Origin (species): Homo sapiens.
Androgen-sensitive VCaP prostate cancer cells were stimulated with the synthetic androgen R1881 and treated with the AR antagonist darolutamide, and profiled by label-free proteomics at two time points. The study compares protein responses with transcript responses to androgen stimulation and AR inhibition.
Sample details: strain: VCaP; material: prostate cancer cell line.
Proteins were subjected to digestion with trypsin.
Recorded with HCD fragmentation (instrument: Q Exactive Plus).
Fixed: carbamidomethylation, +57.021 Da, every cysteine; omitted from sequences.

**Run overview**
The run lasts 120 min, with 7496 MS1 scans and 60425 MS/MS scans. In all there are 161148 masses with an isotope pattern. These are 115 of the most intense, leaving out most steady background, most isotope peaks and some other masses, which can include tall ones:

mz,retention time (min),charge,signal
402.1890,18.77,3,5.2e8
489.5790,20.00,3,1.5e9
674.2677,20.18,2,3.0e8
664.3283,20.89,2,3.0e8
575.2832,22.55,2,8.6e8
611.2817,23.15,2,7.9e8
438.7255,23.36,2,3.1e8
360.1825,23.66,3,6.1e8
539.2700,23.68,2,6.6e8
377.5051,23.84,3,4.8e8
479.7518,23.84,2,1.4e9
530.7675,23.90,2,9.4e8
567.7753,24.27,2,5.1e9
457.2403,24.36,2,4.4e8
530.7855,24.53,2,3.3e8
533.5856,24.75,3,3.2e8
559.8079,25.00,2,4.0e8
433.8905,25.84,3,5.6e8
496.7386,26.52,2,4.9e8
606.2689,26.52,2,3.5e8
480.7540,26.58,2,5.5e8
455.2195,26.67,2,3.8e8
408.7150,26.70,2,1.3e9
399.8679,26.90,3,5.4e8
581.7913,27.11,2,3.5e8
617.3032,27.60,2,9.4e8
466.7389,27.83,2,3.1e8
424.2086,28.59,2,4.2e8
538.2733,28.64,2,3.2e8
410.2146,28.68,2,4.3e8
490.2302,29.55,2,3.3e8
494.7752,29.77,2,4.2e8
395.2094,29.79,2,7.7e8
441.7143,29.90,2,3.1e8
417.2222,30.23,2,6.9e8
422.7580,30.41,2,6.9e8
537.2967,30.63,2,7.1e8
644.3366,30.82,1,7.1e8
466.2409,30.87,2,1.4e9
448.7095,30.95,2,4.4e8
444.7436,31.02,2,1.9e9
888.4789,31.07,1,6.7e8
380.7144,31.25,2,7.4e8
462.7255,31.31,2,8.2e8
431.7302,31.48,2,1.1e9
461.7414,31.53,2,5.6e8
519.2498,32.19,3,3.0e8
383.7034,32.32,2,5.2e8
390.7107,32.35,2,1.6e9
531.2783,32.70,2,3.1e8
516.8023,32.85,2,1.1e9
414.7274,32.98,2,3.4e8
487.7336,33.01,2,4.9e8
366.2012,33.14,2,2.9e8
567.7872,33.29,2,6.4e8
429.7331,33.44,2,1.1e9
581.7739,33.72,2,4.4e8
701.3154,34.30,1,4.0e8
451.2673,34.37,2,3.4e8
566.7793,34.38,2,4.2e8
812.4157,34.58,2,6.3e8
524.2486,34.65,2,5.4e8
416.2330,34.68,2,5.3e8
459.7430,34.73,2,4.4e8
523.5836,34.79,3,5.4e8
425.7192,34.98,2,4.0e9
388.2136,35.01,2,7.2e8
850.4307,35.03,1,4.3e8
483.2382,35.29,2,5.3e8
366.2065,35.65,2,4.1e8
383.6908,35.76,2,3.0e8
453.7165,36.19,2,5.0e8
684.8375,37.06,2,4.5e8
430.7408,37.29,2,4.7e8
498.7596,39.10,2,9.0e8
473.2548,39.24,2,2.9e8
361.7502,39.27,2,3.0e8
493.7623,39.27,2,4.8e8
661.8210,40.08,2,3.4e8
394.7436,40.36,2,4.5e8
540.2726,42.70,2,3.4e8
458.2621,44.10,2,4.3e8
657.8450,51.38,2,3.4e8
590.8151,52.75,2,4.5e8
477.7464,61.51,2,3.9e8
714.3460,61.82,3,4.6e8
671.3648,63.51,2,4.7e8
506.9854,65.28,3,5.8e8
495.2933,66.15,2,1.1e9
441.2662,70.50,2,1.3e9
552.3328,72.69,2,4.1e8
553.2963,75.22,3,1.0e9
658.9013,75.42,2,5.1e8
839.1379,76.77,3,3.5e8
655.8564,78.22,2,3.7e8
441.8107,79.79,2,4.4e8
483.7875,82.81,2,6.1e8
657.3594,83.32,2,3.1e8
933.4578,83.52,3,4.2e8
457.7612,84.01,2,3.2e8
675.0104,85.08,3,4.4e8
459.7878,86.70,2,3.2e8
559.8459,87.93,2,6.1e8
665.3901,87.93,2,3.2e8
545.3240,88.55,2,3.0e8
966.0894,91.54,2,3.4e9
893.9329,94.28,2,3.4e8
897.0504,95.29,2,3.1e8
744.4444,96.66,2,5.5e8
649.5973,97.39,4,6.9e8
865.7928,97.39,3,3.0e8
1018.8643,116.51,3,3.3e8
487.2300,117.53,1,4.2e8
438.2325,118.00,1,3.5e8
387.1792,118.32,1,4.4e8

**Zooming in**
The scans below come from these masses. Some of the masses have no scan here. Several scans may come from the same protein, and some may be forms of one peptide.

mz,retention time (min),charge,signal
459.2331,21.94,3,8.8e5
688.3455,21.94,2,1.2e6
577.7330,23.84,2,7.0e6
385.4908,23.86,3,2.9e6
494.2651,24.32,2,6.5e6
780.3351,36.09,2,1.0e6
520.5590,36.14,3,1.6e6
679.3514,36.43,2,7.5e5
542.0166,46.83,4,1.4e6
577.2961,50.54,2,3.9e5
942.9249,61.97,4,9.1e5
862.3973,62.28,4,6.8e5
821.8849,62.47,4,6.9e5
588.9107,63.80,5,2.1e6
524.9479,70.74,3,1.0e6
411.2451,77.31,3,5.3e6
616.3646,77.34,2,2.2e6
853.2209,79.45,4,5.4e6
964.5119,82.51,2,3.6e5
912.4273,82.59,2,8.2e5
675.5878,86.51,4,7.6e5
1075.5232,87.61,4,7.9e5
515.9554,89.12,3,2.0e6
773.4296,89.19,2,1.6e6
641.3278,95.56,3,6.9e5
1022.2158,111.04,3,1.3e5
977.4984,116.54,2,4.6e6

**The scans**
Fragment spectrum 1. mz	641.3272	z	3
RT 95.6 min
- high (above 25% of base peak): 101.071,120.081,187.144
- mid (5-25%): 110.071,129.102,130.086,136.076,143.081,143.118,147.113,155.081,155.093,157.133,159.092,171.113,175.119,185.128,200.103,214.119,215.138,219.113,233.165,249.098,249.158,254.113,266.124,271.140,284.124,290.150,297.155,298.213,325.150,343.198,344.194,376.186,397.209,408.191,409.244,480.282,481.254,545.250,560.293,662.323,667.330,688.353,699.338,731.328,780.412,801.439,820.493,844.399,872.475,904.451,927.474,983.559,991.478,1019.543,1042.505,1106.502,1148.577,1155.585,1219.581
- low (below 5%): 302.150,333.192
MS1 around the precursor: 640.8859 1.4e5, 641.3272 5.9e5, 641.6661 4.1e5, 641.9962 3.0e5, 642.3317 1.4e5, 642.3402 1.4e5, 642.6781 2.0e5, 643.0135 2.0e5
Best candidate: TLQAAAFLDFLWHNM[Oxidation]K
Reliability: confident, 99%
Fragment matches: 147.113 (y1), 408.191 (y3), 545.250 (y4), 731.328 (y5), 844.399 (y6), 991.478 (y7), 1106.502 (y8), 1219.581 (y9), 215.138 (b2), 343.198 (b3), 129.102 (y1-H2O), 130.086 (y1-NH3), 344.194 (y3-CH4SO), 481.254 (y4-CH4SO), 667.330 (y5-CH4SO), 780.412 (y6-CH4SO), 1042.505 (y8-CH4SO), 1155.585 (y9-CH4SO), 397.209 (b4-NH3), 187.144 (a2), 143.081 (internal AA), 200.103 (internal QA), 214.119 (internal AAA), 219.113 (internal AF), 271.140 (internal QAA), 290.150 (internal AAF), 376.186 (internal FLD), 101.071 (Imm-Q), 110.071 (Imm-H), 120.081 (Imm-F), 159.092 (Imm-W)

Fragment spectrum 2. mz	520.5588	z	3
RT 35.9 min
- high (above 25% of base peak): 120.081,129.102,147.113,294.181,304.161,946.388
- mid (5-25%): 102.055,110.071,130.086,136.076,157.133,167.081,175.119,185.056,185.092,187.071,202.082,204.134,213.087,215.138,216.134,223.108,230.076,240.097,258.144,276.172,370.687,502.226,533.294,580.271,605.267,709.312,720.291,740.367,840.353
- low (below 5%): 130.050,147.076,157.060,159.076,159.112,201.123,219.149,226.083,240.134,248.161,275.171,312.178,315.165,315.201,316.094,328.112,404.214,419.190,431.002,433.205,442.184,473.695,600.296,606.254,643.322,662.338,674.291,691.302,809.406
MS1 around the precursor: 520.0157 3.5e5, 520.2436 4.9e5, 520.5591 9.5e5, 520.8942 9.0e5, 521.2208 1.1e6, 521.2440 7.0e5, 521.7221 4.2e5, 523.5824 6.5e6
Best candidate: DPDASKPEDWDER
Reliability: confident, 99%
Fragment matches: 175.119 (y1), 304.161 (y2), 419.190 (y3), 605.267 (y4), 720.291 (y5), 946.388 (y7), 473.695 (y7 2+), 674.291 (y11 2+), 213.087 (b2), 328.112 (b3), 185.092 (a2), 102.055 (Imm-E)

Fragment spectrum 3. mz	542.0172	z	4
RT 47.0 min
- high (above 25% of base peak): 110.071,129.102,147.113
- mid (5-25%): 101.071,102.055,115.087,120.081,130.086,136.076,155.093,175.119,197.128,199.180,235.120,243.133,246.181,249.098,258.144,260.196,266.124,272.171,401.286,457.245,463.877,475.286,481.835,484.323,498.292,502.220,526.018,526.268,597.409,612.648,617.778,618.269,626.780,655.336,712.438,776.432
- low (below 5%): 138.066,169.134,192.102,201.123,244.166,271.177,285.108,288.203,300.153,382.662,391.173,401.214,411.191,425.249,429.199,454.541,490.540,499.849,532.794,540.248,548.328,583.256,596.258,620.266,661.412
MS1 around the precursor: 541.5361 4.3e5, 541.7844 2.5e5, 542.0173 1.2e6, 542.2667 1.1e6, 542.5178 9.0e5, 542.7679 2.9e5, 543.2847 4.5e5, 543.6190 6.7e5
Best candidate: HQSLRPDEDSSHDLM[Oxidation]LLR
Reliability: confident, 99%
Fragment matches: 175.119 (y1), 288.203 (y2), 401.286 (y3), 548.328 (y4), 661.412 (y5), 776.432 (y6), 457.245 (y7 2+), 266.124 (b2), 583.256 (b10 2+), 626.780 (b11 2+), 463.877 (b12 3+), 502.220 (b13 3+), 271.177 (y2-NH3), 484.323 (y4-CH4SO), 597.409 (y5-CH4SO), 712.438 (y6-CH4SO), 425.249 (y7-CH4SO 2+), 249.098 (b2-NH3), 617.778 (b11-H2O 2+), 618.269 (b11-NH3 2+), 526.018 (prec-CH4SO 4+), 101.071 (Imm-Q), 102.055 (Imm-E), 110.071 (Imm-H), 526.268 (prec-CH4SO 4+ isotope)

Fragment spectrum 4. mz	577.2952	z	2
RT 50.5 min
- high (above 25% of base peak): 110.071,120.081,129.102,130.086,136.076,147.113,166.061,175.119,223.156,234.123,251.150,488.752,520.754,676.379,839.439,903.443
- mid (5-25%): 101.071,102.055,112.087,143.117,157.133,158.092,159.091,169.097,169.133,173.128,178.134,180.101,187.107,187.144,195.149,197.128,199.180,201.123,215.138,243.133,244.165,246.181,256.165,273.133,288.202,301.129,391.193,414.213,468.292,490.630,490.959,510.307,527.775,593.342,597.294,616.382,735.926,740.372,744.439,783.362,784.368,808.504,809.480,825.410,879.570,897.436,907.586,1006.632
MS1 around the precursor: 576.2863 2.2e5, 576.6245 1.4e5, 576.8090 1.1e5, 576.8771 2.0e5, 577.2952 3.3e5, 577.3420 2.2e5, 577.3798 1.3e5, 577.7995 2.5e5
Best candidate: LHYM[Oxidation]FSALR
Reliability: confident, 99%
Fragment matches: 175.119 (y1), 288.202 (y2), 593.342 (y5), 740.372 (y6), 903.443 (y7), 520.754 (y8 2+), 251.150 (b2), 414.213 (b3), 158.092 (y1-NH3), 676.379 (y6-CH4SO), 839.439 (y7-CH4SO), 488.752 (y8-CH4SO 2+), 223.156 (a2), 110.071 (Imm-H), 112.087 (Imm-R-NH3), 120.081 (Imm-F), 136.076 (Imm-Y)

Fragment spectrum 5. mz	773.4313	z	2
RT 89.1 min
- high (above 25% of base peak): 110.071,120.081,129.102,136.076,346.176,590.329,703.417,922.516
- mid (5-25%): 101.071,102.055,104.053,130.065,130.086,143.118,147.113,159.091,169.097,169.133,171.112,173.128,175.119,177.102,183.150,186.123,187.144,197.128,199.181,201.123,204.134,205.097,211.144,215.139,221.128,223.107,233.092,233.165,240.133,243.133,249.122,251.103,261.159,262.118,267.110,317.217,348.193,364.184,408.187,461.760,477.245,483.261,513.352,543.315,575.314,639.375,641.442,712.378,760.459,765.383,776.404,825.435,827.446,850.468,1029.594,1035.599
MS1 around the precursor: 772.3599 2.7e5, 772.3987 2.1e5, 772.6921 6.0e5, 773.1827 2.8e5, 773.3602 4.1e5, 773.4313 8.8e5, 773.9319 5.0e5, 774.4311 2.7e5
Best candidate: YSLFLPLHELWK
Reliability: confident, 99%
Fragment matches: 147.113 (y1), 575.314 (y4), 712.378 (y5), 922.516 (y7), 461.760 (y7 2+), 1035.599 (y8), 251.103 (b2), 364.184 (b3), 129.102 (y1-H2O), 130.086 (y1-NH3), 639.375 (y10-H2O 2+), 233.092 (b2-H2O), 346.176 (b3-H2O), 223.107 (a2), 173.128 (internal SL-CO), 183.150 (internal LP-CO), 201.123 (internal SL), 211.144 (internal LP), 215.139 (internal EL-CO), 233.165 (internal LF-CO), 243.133 (internal EL), 261.159 (internal LF), 267.110 (internal HE), 348.193 (internal SLF), 477.245 (internal PLHE), 590.329 (internal PLHEL), 776.404 (internal PLHELW), 102.055 (Imm-E), 110.071 (Imm-H), 120.081 (Imm-F), 136.076 (Imm-Y), 159.091 (Imm-W)

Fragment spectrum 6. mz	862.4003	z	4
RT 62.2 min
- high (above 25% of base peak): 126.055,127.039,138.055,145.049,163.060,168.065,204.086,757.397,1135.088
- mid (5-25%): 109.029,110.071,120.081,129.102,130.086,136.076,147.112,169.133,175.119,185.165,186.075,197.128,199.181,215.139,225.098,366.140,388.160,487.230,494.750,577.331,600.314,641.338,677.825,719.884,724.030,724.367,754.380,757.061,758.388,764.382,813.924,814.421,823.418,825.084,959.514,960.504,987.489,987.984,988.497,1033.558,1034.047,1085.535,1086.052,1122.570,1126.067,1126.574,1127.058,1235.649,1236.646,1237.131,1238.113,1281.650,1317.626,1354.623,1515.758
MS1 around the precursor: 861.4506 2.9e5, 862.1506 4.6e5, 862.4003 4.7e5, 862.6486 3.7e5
Best candidate: VPVSHSFPHPLYN[Glycan:HexNAc2Hex6]MSLLK at M+2
Reliability: probable, 90%
Fragment matches: 147.112 (y1), 197.128 (b2), 754.380 (b7), 988.497 (b9), 494.750 (b9 2+), 1085.535 (b10), 960.504 (b17 2+), 129.102 (y1-H2O), 130.086 (y1-NH3), 169.133 (a2), 138.055 (HexNAc fragment), 168.065 (HexNAc-2H2O), 186.075 (HexNAc-H2O), 204.086 (HexNAc), 366.140 (HexHexNAc), 757.061 (Y1 3+), 1033.558 (Y0 2+), 1135.088 (Y1 2+), 1236.646 (Y2 2+), 225.098 (internal SH), 110.071 (Imm-H), 120.081 (Imm-F), 136.076 (Imm-Y), 757.397 (Y1 3+ isotope)

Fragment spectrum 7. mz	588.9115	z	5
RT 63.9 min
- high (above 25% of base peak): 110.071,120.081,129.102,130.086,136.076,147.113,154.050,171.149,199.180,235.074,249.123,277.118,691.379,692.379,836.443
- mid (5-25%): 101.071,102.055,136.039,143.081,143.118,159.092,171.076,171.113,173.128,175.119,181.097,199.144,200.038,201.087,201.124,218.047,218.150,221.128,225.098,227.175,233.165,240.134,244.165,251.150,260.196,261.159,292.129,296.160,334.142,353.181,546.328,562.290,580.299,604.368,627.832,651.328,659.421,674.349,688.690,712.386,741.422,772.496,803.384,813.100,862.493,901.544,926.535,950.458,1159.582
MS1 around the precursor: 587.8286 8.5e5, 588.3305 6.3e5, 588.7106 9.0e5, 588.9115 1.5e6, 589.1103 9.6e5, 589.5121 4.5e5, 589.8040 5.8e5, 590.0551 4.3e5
Best candidate: SM[Oxidation]VVADSVSHITQHLQHQALHSISVAK at M+1
Reliability: probable, 85%
Alternative assignments: something unlisted - unlikely, 15%
Fragment matches: 147.113 (y1), 218.150 (y2), 604.368 (y6), 741.422 (y7), 712.386 (y19 3+), 836.443 (y23 3+), 235.074 (b2), 334.142 (b3), 129.102 (y1-H2O), 130.086 (y1-NH3), 201.124 (y2-NH3), 171.076 (b2-CH4SO), 1159.582 (b21-H2O 2+), 101.071 (Imm-Q), 110.071 (Imm-H)

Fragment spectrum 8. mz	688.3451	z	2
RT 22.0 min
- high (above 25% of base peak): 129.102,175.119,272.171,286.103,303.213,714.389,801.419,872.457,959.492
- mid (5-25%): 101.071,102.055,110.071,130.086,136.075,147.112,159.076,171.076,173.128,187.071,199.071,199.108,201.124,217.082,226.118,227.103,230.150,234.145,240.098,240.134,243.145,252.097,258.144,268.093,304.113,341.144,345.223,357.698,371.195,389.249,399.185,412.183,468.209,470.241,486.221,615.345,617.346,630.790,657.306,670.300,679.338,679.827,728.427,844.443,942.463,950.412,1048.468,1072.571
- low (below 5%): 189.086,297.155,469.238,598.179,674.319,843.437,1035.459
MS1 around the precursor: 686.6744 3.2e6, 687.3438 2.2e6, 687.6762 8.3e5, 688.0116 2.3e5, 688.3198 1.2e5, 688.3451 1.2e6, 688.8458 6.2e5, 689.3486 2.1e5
Best candidate: ESSLSASPAQDKR
Reliability: confident, 99%
Fragment matches: 175.119 (y1), 303.213 (y2), 714.389 (y6), 357.698 (y6 2+), 801.419 (y7), 872.457 (y8), 959.492 (y9), 1072.571 (y10), 217.082 (b2), 304.113 (b3), 942.463 (y9-NH3), 199.071 (b2-H2O), 286.103 (b3-H2O), 399.185 (b4-H2O), 486.221 (b5-H2O), 102.055 (a1), 189.086 (a2), 679.338 (prec-H2O 2+), 679.827 (prec-NH3 2+), 159.076 (internal SA), 173.128 (internal SL-CO), 201.124 (internal SL), 297.155 (internal PAQ), 412.183 (internal PAQD), 101.071 (Imm-Q)

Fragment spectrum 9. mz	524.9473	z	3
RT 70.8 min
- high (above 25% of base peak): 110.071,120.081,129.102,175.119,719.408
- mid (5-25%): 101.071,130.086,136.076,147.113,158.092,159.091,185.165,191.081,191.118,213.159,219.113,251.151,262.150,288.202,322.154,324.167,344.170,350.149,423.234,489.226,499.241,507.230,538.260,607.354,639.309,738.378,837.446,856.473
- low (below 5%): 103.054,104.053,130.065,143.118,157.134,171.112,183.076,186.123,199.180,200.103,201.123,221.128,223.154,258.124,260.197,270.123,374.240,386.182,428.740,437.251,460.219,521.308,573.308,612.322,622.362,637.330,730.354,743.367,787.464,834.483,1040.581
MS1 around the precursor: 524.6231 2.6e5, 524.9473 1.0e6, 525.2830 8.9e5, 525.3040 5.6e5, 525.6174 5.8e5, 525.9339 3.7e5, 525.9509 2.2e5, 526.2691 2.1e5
Best candidate: FAQWAIHPTFNLK
Reliability: confident, 99%
Fragment matches: 147.113 (y1), 260.197 (y2), 374.240 (y3), 521.308 (y4), 719.408 (y6), 856.473 (y7), 428.740 (y7 2+), 1040.581 (y9), 219.113 (b2), 129.102 (y1-H2O), 130.086 (y1-NH3), 191.118 (a2), 386.182 (internal AQW), 460.219 (internal PTFN), 101.071 (Imm-Q), 110.071 (Imm-H), 120.081 (Imm-F), 159.091 (Imm-W)
Another precursor seems to contribute: VSHLLGINVTDFTR (3+, m/z 524.62): 175.119 (y1), 324.167 (b3), 423.234 (y3), 437.251 (b4), 538.260 (y4), 607.354 (b6), 639.309 (y5), 738.378 (y6), 834.483 (b8)

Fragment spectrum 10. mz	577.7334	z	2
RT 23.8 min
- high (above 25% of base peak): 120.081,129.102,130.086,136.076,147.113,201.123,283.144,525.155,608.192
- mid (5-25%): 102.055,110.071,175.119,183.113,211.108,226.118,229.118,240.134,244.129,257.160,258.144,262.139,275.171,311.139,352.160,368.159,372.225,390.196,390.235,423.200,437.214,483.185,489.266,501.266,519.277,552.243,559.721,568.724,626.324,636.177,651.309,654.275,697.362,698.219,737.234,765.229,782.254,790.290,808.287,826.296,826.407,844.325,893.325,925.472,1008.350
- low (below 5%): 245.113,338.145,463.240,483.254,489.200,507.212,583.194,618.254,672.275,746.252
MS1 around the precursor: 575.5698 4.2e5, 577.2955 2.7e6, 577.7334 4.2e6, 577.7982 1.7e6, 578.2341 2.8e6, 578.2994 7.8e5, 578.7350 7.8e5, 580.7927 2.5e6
Best candidate: FYGDEEKDK + an aluminium ion in place of three protons (+23.958 Da) (site open)
Reliability: probable, 90%
Fragment matches: 147.113 (y1), 262.139 (y2), 390.235 (y3), 519.277 (y4), 672.275 (y5), 844.325 (y7), 311.139 (b2), 368.159 (b3), 483.185 (b4), 765.229 (b6), 893.325 (b7), 1008.350 (b8), 129.102 (y1-H2O), 130.086 (y1-NH3), 244.129 (y2-H2O), 245.113 (y2-NH3), 372.225 (y3-H2O), 501.266 (y4-H2O), 283.144 (a2), 737.234 (a6), 568.724 (prec-H2O 2+), 240.134 (internal EK-H2O), 258.144 (internal EK), 102.055 (Imm-E), 120.081 (Imm-F), 136.076 (Imm-Y)

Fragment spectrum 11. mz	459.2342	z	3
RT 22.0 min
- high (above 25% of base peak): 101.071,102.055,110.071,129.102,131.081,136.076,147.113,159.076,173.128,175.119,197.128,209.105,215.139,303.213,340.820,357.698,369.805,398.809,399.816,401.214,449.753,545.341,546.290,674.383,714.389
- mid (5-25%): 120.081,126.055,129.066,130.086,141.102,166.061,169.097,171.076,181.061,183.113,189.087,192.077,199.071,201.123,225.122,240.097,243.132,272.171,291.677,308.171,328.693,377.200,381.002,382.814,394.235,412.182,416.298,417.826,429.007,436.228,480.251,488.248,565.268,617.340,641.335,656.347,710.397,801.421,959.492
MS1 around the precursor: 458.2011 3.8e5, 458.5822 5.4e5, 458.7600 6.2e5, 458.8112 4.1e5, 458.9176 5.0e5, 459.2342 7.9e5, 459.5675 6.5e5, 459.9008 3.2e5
The same neutral mass as scan 8, at another charge and at about the same time. Shared peaks include scan 8's y1, y2, y6, y6 2+, y7 and y9.
Best candidate: ESSLSASPAQDKR
Reliability: confident, 99%
Fragment matches: 175.119 (y1), 303.213 (y2), 617.340 (y5), 714.389 (y6), 357.698 (y6 2+), 801.421 (y7), 401.214 (y7 2+), 959.492 (y9), 480.251 (y9 2+), 199.071 (b2-H2O), 102.055 (a1), 189.087 (a2), 412.182 (internal PAQD), 101.071 (Imm-Q)

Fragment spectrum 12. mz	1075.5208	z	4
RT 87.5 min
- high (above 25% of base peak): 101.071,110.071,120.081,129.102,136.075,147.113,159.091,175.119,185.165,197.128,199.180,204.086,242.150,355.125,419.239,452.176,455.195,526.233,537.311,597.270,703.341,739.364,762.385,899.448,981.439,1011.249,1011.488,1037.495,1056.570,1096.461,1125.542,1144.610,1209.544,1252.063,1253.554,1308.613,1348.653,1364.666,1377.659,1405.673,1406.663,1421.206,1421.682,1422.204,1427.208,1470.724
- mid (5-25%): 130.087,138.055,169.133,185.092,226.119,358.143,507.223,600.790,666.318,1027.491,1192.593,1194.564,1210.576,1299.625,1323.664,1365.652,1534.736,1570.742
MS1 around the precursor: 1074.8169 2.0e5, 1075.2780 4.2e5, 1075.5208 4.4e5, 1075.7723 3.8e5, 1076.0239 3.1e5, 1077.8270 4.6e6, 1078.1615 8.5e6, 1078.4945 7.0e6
Best candidate: VKPQQGTAVFWYNYLPDGQGWVGDVDDYSLHGGCLVTR at M+1
Reliability: possible, 60%
Alternative assignments: something unlisted - possible, 40%
Fragment matches: 175.119 (y1), 762.385 (y7), 899.448 (y8), 1377.659 (y12), 1252.063 (y23 2+), 1308.613 (y24 2+), 1056.570 (b10), 1125.542 (b20 2+), 1299.625 (y24-H2O 2+), 101.071 (Imm-Q), 110.071 (Imm-H), 120.081 (Imm-F), 136.075 (Imm-Y), 159.091 (Imm-W)

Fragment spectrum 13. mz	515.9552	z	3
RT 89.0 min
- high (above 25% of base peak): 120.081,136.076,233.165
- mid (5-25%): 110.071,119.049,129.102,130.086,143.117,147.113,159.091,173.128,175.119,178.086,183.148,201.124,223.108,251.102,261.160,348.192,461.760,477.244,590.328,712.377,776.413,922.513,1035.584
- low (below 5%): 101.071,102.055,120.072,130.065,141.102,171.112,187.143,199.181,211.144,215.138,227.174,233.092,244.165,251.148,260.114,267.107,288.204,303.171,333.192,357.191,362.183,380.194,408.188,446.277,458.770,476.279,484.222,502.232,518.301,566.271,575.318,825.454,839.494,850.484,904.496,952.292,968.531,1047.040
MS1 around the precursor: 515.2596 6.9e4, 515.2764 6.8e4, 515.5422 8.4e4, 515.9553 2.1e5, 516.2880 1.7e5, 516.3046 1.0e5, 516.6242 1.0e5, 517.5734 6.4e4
The same neutral mass as scan 5, at another charge and at about the same time. The peaks in common include that scan's b2, y1, y4, y5, y7 and y7 2+.
Best candidate: YSLFLPLHELWK
Reliability: confident, 99%
Fragment matches: 147.113 (y1), 333.192 (y2), 446.277 (y3), 575.318 (y4), 712.377 (y5), 825.454 (y6), 922.513 (y7), 461.760 (y7 2+), 518.301 (y8 2+), 251.102 (b2), 129.102 (y1-H2O), 130.086 (y1-NH3), 904.496 (y7-H2O), 233.092 (b2-H2O), 223.108 (a2), 173.128 (internal SL-CO), 183.148 (internal LP-CO), 201.124 (internal SL), 211.144 (internal LP), 233.165 (internal LF-CO), 251.148 (internal LH), 261.160 (internal LF), 267.107 (internal HE), 348.192 (internal SLF), 362.183 (internal LHE-H2O), 380.194 (internal LHE), 477.244 (internal PLHE), 566.271 (internal HELW), 590.328 (internal PLHEL), 776.413 (internal PLHELW), 102.055 (Imm-E), 110.071 (Imm-H), 120.081 (Imm-F), 136.076 (Imm-Y), 159.091 (Imm-W)

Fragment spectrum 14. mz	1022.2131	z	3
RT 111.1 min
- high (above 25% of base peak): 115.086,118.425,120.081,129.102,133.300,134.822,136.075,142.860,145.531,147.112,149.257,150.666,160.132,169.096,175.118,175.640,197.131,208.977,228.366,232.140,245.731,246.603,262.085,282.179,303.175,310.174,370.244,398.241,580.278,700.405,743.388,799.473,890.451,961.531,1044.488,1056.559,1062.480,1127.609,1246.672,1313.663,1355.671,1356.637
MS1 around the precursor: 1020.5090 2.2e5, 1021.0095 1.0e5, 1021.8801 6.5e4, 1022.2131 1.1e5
Best candidate: HPALPAM[Oxidation]VNDPPVPALLWAQEVGQVLAGR at M+2
Reliability: probable, 90%
Fragment matches: 175.118 (y1), 232.140 (y2), 303.175 (y3), 700.405 (y7), 799.473 (y8), 1127.609 (y11), 580.278 (b11 2+), 1355.671 (b13), 1044.488 (b10-H2O), 282.179 (internal PAL)

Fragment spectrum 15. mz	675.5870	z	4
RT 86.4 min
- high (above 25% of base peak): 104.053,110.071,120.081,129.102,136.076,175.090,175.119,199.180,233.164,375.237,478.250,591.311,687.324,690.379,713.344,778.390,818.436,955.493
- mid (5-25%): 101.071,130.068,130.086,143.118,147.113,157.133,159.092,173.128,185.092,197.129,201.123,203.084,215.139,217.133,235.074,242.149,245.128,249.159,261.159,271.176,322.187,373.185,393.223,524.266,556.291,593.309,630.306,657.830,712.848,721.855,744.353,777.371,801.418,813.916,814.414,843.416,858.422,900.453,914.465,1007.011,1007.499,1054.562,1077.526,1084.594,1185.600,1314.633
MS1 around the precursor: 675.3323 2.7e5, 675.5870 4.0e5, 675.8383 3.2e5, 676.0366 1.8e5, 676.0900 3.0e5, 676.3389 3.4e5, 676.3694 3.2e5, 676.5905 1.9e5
Best candidate: MAALHYPSTTALQEMVHQVTDLSR
Reliability: confident, 99%
Fragment matches: 175.119 (y1), 375.237 (y3), 591.311 (y5), 690.379 (y6), 818.436 (y7), 955.493 (y8), 478.250 (y8 2+), 1054.562 (y9), 1185.600 (y10), 593.309 (y10 2+), 1314.633 (y11), 657.830 (y11 2+), 721.855 (y12 2+), 778.390 (y13 2+), 813.916 (y14 2+), 1007.011 (y18 2+), 203.084 (b2), 524.266 (b5), 687.324 (b6), 245.128 (y2-NH3), 801.418 (y7-NH3), 712.848 (y12-H2O 2+), 713.344 (y12-NH3 2+), 175.090 (a2), 173.128 (internal VT-CO), 185.092 (internal PS), 201.123 (internal VT), 242.149 (internal LQ), 322.187 (internal ALH), 393.223 (internal AALH), 101.071 (Imm-Q), 104.053 (Imm-M), 110.071 (Imm-H), 136.076 (Imm-Y), 814.414 (y14 2+ isotope)

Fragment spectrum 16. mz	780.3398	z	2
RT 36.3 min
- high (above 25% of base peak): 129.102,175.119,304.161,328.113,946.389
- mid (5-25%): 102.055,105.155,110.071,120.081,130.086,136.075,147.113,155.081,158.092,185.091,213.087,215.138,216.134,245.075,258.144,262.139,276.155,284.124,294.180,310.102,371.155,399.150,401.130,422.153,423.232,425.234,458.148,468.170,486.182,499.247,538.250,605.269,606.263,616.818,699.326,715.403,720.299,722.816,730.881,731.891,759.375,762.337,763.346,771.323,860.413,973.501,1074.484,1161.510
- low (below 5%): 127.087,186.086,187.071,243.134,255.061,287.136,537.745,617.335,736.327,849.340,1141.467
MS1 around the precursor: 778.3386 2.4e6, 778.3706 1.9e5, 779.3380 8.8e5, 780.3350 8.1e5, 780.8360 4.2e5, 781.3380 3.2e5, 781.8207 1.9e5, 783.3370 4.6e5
The same neutral mass as scan 2, in a different charge state and at about the same time. The peaks in common include that scan's b2, b3, y1, y2, y4, y5 and y7.
Best candidate: DPDASKPEDWDER
Reliability: confident, 99%
Fragment matches: 175.119 (y1), 304.161 (y2), 605.269 (y4), 720.299 (y5), 849.340 (y6), 946.389 (y7), 1074.484 (y8), 537.745 (y8 2+), 1161.510 (y9), 722.816 (y12 2+), 213.087 (b2), 328.113 (b3), 399.150 (b4), 486.182 (b5), 158.092 (y1-NH3), 287.136 (y2-NH3), 310.102 (b3-H2O), 468.170 (b5-H2O), 185.091 (a2), 371.155 (a4), 771.323 (prec-H2O 2+), 187.071 (internal DA), 216.134 (internal SK), 245.075 (internal ED), 284.124 (internal PDA), 499.247 (internal PDASK), 102.055 (Imm-E), 538.250 (y8 2+ isotope)

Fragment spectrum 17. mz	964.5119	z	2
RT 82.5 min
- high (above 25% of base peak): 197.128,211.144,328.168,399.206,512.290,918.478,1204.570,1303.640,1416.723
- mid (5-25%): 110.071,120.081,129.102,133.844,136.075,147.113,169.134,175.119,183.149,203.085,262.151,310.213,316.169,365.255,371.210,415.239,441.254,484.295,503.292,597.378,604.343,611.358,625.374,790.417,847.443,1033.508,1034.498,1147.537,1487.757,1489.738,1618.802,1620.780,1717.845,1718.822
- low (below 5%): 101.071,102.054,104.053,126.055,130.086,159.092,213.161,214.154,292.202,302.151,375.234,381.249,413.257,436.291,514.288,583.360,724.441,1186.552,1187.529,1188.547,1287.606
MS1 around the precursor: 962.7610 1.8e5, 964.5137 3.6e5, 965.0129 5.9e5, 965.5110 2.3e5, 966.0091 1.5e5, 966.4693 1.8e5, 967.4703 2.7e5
Best candidate: IPVMALVGNDAGWTQISR
Reliability: confident, 99%
Fragment matches: 175.119 (y1), 262.151 (y2), 375.234 (y3), 503.292 (y4), 604.343 (y5), 790.417 (y6), 847.443 (y7), 918.478 (y8), 1033.508 (y9), 1204.570 (y11), 1303.640 (y12), 1416.723 (y13), 1487.757 (y14), 1618.802 (y15), 211.144 (b2), 310.213 (b3), 441.254 (b4), 512.290 (b5), 625.374 (b6), 724.441 (b7), 1186.552 (y11-H2O), 292.202 (b3-H2O), 183.149 (a2), 413.257 (a4), 484.295 (a5), 597.378 (a6), 169.134 (internal PV-CO), 197.128 (internal PV), 203.085 (internal MA), 213.161 (internal LV), 302.151 (internal VMA), 316.169 (internal MAL), 328.168 (internal PVM), 399.206 (internal PVMA), 415.239 (internal VMAL), 611.358 (internal PVMALV), 101.071 (Imm-Q), 104.053 (Imm-M), 159.092 (Imm-W)

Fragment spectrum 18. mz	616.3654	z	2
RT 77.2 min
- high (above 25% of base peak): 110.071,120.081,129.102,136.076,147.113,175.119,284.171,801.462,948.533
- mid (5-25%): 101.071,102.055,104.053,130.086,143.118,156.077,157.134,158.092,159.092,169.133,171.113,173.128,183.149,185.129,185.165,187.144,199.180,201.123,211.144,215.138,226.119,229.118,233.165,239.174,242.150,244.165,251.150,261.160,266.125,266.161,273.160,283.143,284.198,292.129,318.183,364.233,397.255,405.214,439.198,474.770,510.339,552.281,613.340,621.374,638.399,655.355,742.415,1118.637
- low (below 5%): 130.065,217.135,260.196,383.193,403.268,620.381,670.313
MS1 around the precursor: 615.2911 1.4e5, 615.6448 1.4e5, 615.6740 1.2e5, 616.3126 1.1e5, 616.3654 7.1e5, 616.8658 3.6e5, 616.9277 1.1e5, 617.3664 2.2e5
Best candidate: LGLFYQLLHK
Reliability: confident, 99%
Fragment matches: 147.113 (y1), 284.171 (y2), 397.255 (y3), 510.339 (y4), 638.399 (y5), 801.462 (y6), 948.533 (y7), 474.770 (y7 2+), 1118.637 (y9), 171.113 (b2), 284.198 (b3), 129.102 (y1-H2O), 130.086 (y1-NH3), 266.161 (y2-H2O), 621.374 (y5-NH3), 143.118 (a2), 233.165 (internal LF-CO), 242.150 (internal QL), 251.150 (internal LH), 261.160 (internal LF), 292.129 (internal YQ), 318.183 (internal GLF), 364.233 (internal LLH), 405.214 (internal YQL), 439.198 (internal FYQ), 552.281 (internal LFYQ), 101.071 (Imm-Q), 110.071 (Imm-H), 120.081 (Imm-F), 136.076 (Imm-Y)

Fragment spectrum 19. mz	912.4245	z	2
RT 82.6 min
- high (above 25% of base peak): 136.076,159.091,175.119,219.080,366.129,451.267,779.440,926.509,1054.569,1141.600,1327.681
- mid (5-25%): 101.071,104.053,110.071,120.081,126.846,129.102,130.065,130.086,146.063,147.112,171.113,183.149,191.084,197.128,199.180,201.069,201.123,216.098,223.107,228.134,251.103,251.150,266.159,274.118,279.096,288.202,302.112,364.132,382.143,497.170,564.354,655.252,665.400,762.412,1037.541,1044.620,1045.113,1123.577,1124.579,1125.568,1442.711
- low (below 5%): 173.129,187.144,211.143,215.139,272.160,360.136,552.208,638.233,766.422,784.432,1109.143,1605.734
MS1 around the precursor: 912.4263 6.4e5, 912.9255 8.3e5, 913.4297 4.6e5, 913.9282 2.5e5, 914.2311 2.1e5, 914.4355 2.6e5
Best candidate: MSYDWSQFNTLYLR
Reliability: confident, 99%
Fragment matches: 175.119 (y1), 288.202 (y2), 451.267 (y3), 564.354 (y4), 665.400 (y5), 779.440 (y6), 926.509 (y7), 1054.569 (y8), 1141.600 (y9), 1327.681 (y10), 1442.711 (y11), 219.080 (b2), 382.143 (b3), 497.170 (b4), 762.412 (y6-NH3), 1037.541 (y8-NH3), 1124.579 (y9-NH3), 201.069 (b2-H2O), 364.132 (b3-H2O), 191.084 (a2), 187.144 (internal TL-CO), 197.128 (internal TL-H2O), 215.139 (internal TL), 216.098 (internal SQ), 223.107 (internal SY-CO), 251.103 (internal SY), 274.118 (internal WS), 279.096 (internal YD), 302.112 (internal DW), 366.129 (internal SYD), 552.208 (internal SYDW), 101.071 (Imm-Q), 104.053 (Imm-M), 120.081 (Imm-F), 136.076 (Imm-Y), 159.091 (Imm-W)

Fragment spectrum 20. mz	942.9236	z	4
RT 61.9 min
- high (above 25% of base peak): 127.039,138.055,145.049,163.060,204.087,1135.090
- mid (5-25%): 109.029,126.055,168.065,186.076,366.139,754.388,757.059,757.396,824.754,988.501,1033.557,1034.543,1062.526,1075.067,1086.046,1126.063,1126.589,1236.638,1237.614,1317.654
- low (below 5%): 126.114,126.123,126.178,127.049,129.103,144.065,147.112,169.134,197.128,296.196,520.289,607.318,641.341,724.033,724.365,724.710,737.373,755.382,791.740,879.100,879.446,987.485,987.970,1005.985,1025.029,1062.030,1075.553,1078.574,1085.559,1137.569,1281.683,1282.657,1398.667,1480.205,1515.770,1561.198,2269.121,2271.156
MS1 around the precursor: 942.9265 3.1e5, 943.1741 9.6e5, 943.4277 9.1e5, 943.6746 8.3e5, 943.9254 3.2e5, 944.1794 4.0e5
Best candidate: VPVSHSFPHPLYN[Glycan:HexNAc2Hex8]MSLLK
Reliability: probable, 90%
Fragment matches: 147.112 (y1), 197.128 (b2), 296.196 (b3), 520.289 (b5), 607.318 (b6), 754.388 (b7), 988.501 (b9), 1085.559 (b10), 129.103 (y1-H2O), 169.134 (a2), 138.055 (HexNAc fragment), 144.065 (HexNAc fragment), 168.065 (HexNAc-2H2O), 186.076 (HexNAc-H2O), 204.087 (HexNAc), 366.139 (HexHexNAc), 757.059 (Y1 3+), 824.754 (Y2 3+), 1033.557 (Y0 2+), 1135.090 (Y1 2+), 1236.638 (Y2 2+), 1317.654 (Y3 2+), 1398.667 (Y4 2+), 757.396 (Y1 3+ isotope)

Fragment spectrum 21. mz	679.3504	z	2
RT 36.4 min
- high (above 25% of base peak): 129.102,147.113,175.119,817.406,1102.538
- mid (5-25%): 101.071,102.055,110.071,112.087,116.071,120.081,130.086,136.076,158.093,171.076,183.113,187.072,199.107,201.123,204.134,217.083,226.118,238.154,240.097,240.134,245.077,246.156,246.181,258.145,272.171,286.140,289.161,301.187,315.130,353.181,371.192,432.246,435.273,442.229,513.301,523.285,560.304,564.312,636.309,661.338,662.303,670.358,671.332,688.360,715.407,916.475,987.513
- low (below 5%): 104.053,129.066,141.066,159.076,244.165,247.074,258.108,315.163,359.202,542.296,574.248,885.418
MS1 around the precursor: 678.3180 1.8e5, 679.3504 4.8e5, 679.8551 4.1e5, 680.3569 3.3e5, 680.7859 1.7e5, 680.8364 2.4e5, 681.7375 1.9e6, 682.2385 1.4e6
Best candidate: [Formyl]-VKDAVEQQGEVK
Reliability: probable, 90%
Fragment matches: 147.113 (y1), 246.181 (y2), 432.246 (y4), 560.304 (y5), 688.360 (y6), 817.406 (y7), 916.475 (y8), 987.513 (y9), 1102.538 (y10), 371.192 (b3), 442.229 (b4), 129.102 (y1-H2O), 130.086 (y1-NH3), 542.296 (y5-H2O), 671.332 (y6-NH3), 238.154 (b2-H2O), 353.181 (b3-H2O), 523.285 (b5-H2O), 159.076 (internal DA-CO), 187.072 (internal DA), 240.097 (internal EQ-H2O), 258.108 (internal EQ), 286.140 (internal DAV), 315.130 (internal QGE), 101.071 (Imm-Q), 102.055 (Imm-E)

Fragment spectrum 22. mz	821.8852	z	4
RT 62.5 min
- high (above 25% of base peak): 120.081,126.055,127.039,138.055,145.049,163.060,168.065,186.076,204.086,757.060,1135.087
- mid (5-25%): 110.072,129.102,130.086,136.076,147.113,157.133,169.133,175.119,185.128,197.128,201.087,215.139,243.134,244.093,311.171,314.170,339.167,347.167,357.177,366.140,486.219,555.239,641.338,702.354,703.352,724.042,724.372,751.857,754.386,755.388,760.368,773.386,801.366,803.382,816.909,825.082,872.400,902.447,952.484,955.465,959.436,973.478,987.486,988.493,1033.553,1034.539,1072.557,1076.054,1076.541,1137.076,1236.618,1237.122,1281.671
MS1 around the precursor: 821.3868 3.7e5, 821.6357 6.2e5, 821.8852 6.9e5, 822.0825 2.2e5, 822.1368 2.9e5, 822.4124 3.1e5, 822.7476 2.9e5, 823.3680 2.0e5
Best candidate: VPVSHSFPHPLYN[Glycan:HexNAc2Hex5]MSLLK at M+2
Reliability: probable, 90%
Fragment matches: 147.113 (y1), 197.128 (b2), 754.386 (b7), 988.493 (b9), 129.102 (y1-H2O), 130.086 (y1-NH3), 169.133 (a2), 138.055 (HexNAc fragment), 168.065 (HexNAc-2H2O), 186.076 (HexNAc-H2O), 204.086 (HexNAc), 366.140 (HexHexNAc), 757.060 (Y1 3+), 1033.553 (Y0 2+), 1135.087 (Y1 2+), 1236.618 (Y2 2+), 110.072 (Imm-H), 120.081 (Imm-F), 136.076 (Imm-Y), 755.388 (b7 isotope), 1237.122 (Y2 2+ isotope)

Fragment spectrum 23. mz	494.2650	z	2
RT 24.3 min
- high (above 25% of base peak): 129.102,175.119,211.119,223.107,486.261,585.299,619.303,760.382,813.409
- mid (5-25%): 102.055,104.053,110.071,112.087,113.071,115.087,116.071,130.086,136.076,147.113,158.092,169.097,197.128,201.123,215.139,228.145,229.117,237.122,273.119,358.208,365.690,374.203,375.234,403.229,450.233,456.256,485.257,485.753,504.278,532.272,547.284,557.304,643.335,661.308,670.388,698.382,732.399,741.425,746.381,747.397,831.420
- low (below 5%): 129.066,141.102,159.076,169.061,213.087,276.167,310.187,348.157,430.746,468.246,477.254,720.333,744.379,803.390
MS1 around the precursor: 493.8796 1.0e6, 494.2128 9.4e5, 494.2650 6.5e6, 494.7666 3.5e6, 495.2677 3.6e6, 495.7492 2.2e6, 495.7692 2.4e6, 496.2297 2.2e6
Best candidate: ARVEELDR
Reliability: confident, 99%
Fragment matches: 175.119 (y1), 403.229 (y3), 532.272 (y4), 661.308 (y5), 760.382 (y6), 228.145 (b2), 456.256 (b4), 585.299 (b5), 698.382 (b6), 813.409 (b7), 158.092 (y1-NH3), 273.119 (y2-NH3), 450.233 (y7-NH3 2+), 211.119 (b2-NH3), 310.187 (b3-NH3), 557.304 (a5), 670.388 (a6), 485.257 (prec-H2O 2+), 485.753 (prec-NH3 2+), 201.123 (internal VE-CO), 229.117 (internal VE), 102.055 (Imm-E), 112.087 (Imm-R-NH3)

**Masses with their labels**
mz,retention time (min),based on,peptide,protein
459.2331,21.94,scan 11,ESSLSASPAQDKR,NEDD9
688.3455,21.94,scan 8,ESSLSASPAQDKR,NEDD9
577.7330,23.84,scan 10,"FYGDEEKDK plus an aluminium ion in place of three protons (+23.958 Da), site not determined",CALR
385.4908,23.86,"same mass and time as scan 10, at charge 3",FYGDEEKDK with an aluminium ion in place of three protons (+23.958 Da) (unlocalised),CALR
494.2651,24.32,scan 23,ARVEELDR,SMC3
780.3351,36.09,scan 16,DPDASKPEDWDER,CALR
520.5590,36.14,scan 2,DPDASKPEDWDER,CALR
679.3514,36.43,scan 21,[Formyl]-VKDAVEQQGEVK,LYAR
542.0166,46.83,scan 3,HQSLRPDEDSSHDLM[Oxidation]LLR,KLK2
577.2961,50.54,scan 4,LHYM[Oxidation]FSALR,WASHC4
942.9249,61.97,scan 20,VPVSHSFPHPLYN[Glycan:HexNAc2Hex8]MSLLK,KLK2
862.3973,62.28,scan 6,VPVSHSFPHPLYN[Glycan:HexNAc2Hex6]MSLLK at M+2,KLK2
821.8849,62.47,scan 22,VPVSHSFPHPLYN[Glycan:HexNAc2Hex5]MSLLK at M+2,KLK2
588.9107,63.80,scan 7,SM[Oxidation]VVADSVSHITQHLQHQALHSISVAK at M+1,WASHC4
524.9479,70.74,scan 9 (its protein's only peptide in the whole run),FAQWAIHPTFNLK,RNF135 (rests on one peptide)
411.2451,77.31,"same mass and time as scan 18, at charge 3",LGLFYQLLHK,ILVBL
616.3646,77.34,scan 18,LGLFYQLLHK,ILVBL
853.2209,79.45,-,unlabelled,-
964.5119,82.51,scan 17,IPVMALVGNDAGWTQISR,ILVBL
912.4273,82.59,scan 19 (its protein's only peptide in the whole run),MSYDWSQFNTLYLR,NDUFAF1 (rests on one peptide)
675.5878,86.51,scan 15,MAALHYPSTTALQEMVHQVTDLSR,NEDD9
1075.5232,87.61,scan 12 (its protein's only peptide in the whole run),VKPQQGTAVFWYNYLPDGQGWVGDVDDYSLHGGCLVTR at M+1 (uncertain),"P4HTM, if the peptide is right (rests on one peptide)"
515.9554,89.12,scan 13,YSLFLPLHELWK,POP4
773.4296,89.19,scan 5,YSLFLPLHELWK,POP4
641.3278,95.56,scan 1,TLQAAAFLDFLWHNM[Oxidation]K,TBL3
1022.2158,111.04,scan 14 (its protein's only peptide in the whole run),HPALPAM[Oxidation]VNDPPVPALLWAQEVGQVLAGR at M+2,BSCL2 (rests on one peptide)
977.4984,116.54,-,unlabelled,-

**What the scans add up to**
- Scans 2, 10 and 16: 2 peptides of Calreticulin (CALR, P27797). These scans cover residues 56-64 and 210-222 of its 417 residues.
- Scans 3, 6, 20 and 22: 2 peptides of Kallikrein-2 (KLK2, P20151). These scans cover residues 90-125 of its 261 residues.
- Scans 4 and 7: 2 peptides of WASH complex subunit 4 (WASHC4, Q2M389). These scans cover residues 494-520 and 630-638 of its 1173 residues.
- Scans 8, 11 and 15: 2 peptides of Enhancer of filamentation 1 (NEDD9, Q14511). These scans cover residues 389-401 and 796-819 of its 834 residues.
- Scans 17 and 18: 2 peptides of 2-hydroxyacyl-CoA lyase 2 (ILVBL, A1L0T0). These scans cover residues 36-45 and 539-556 of its 632 residues.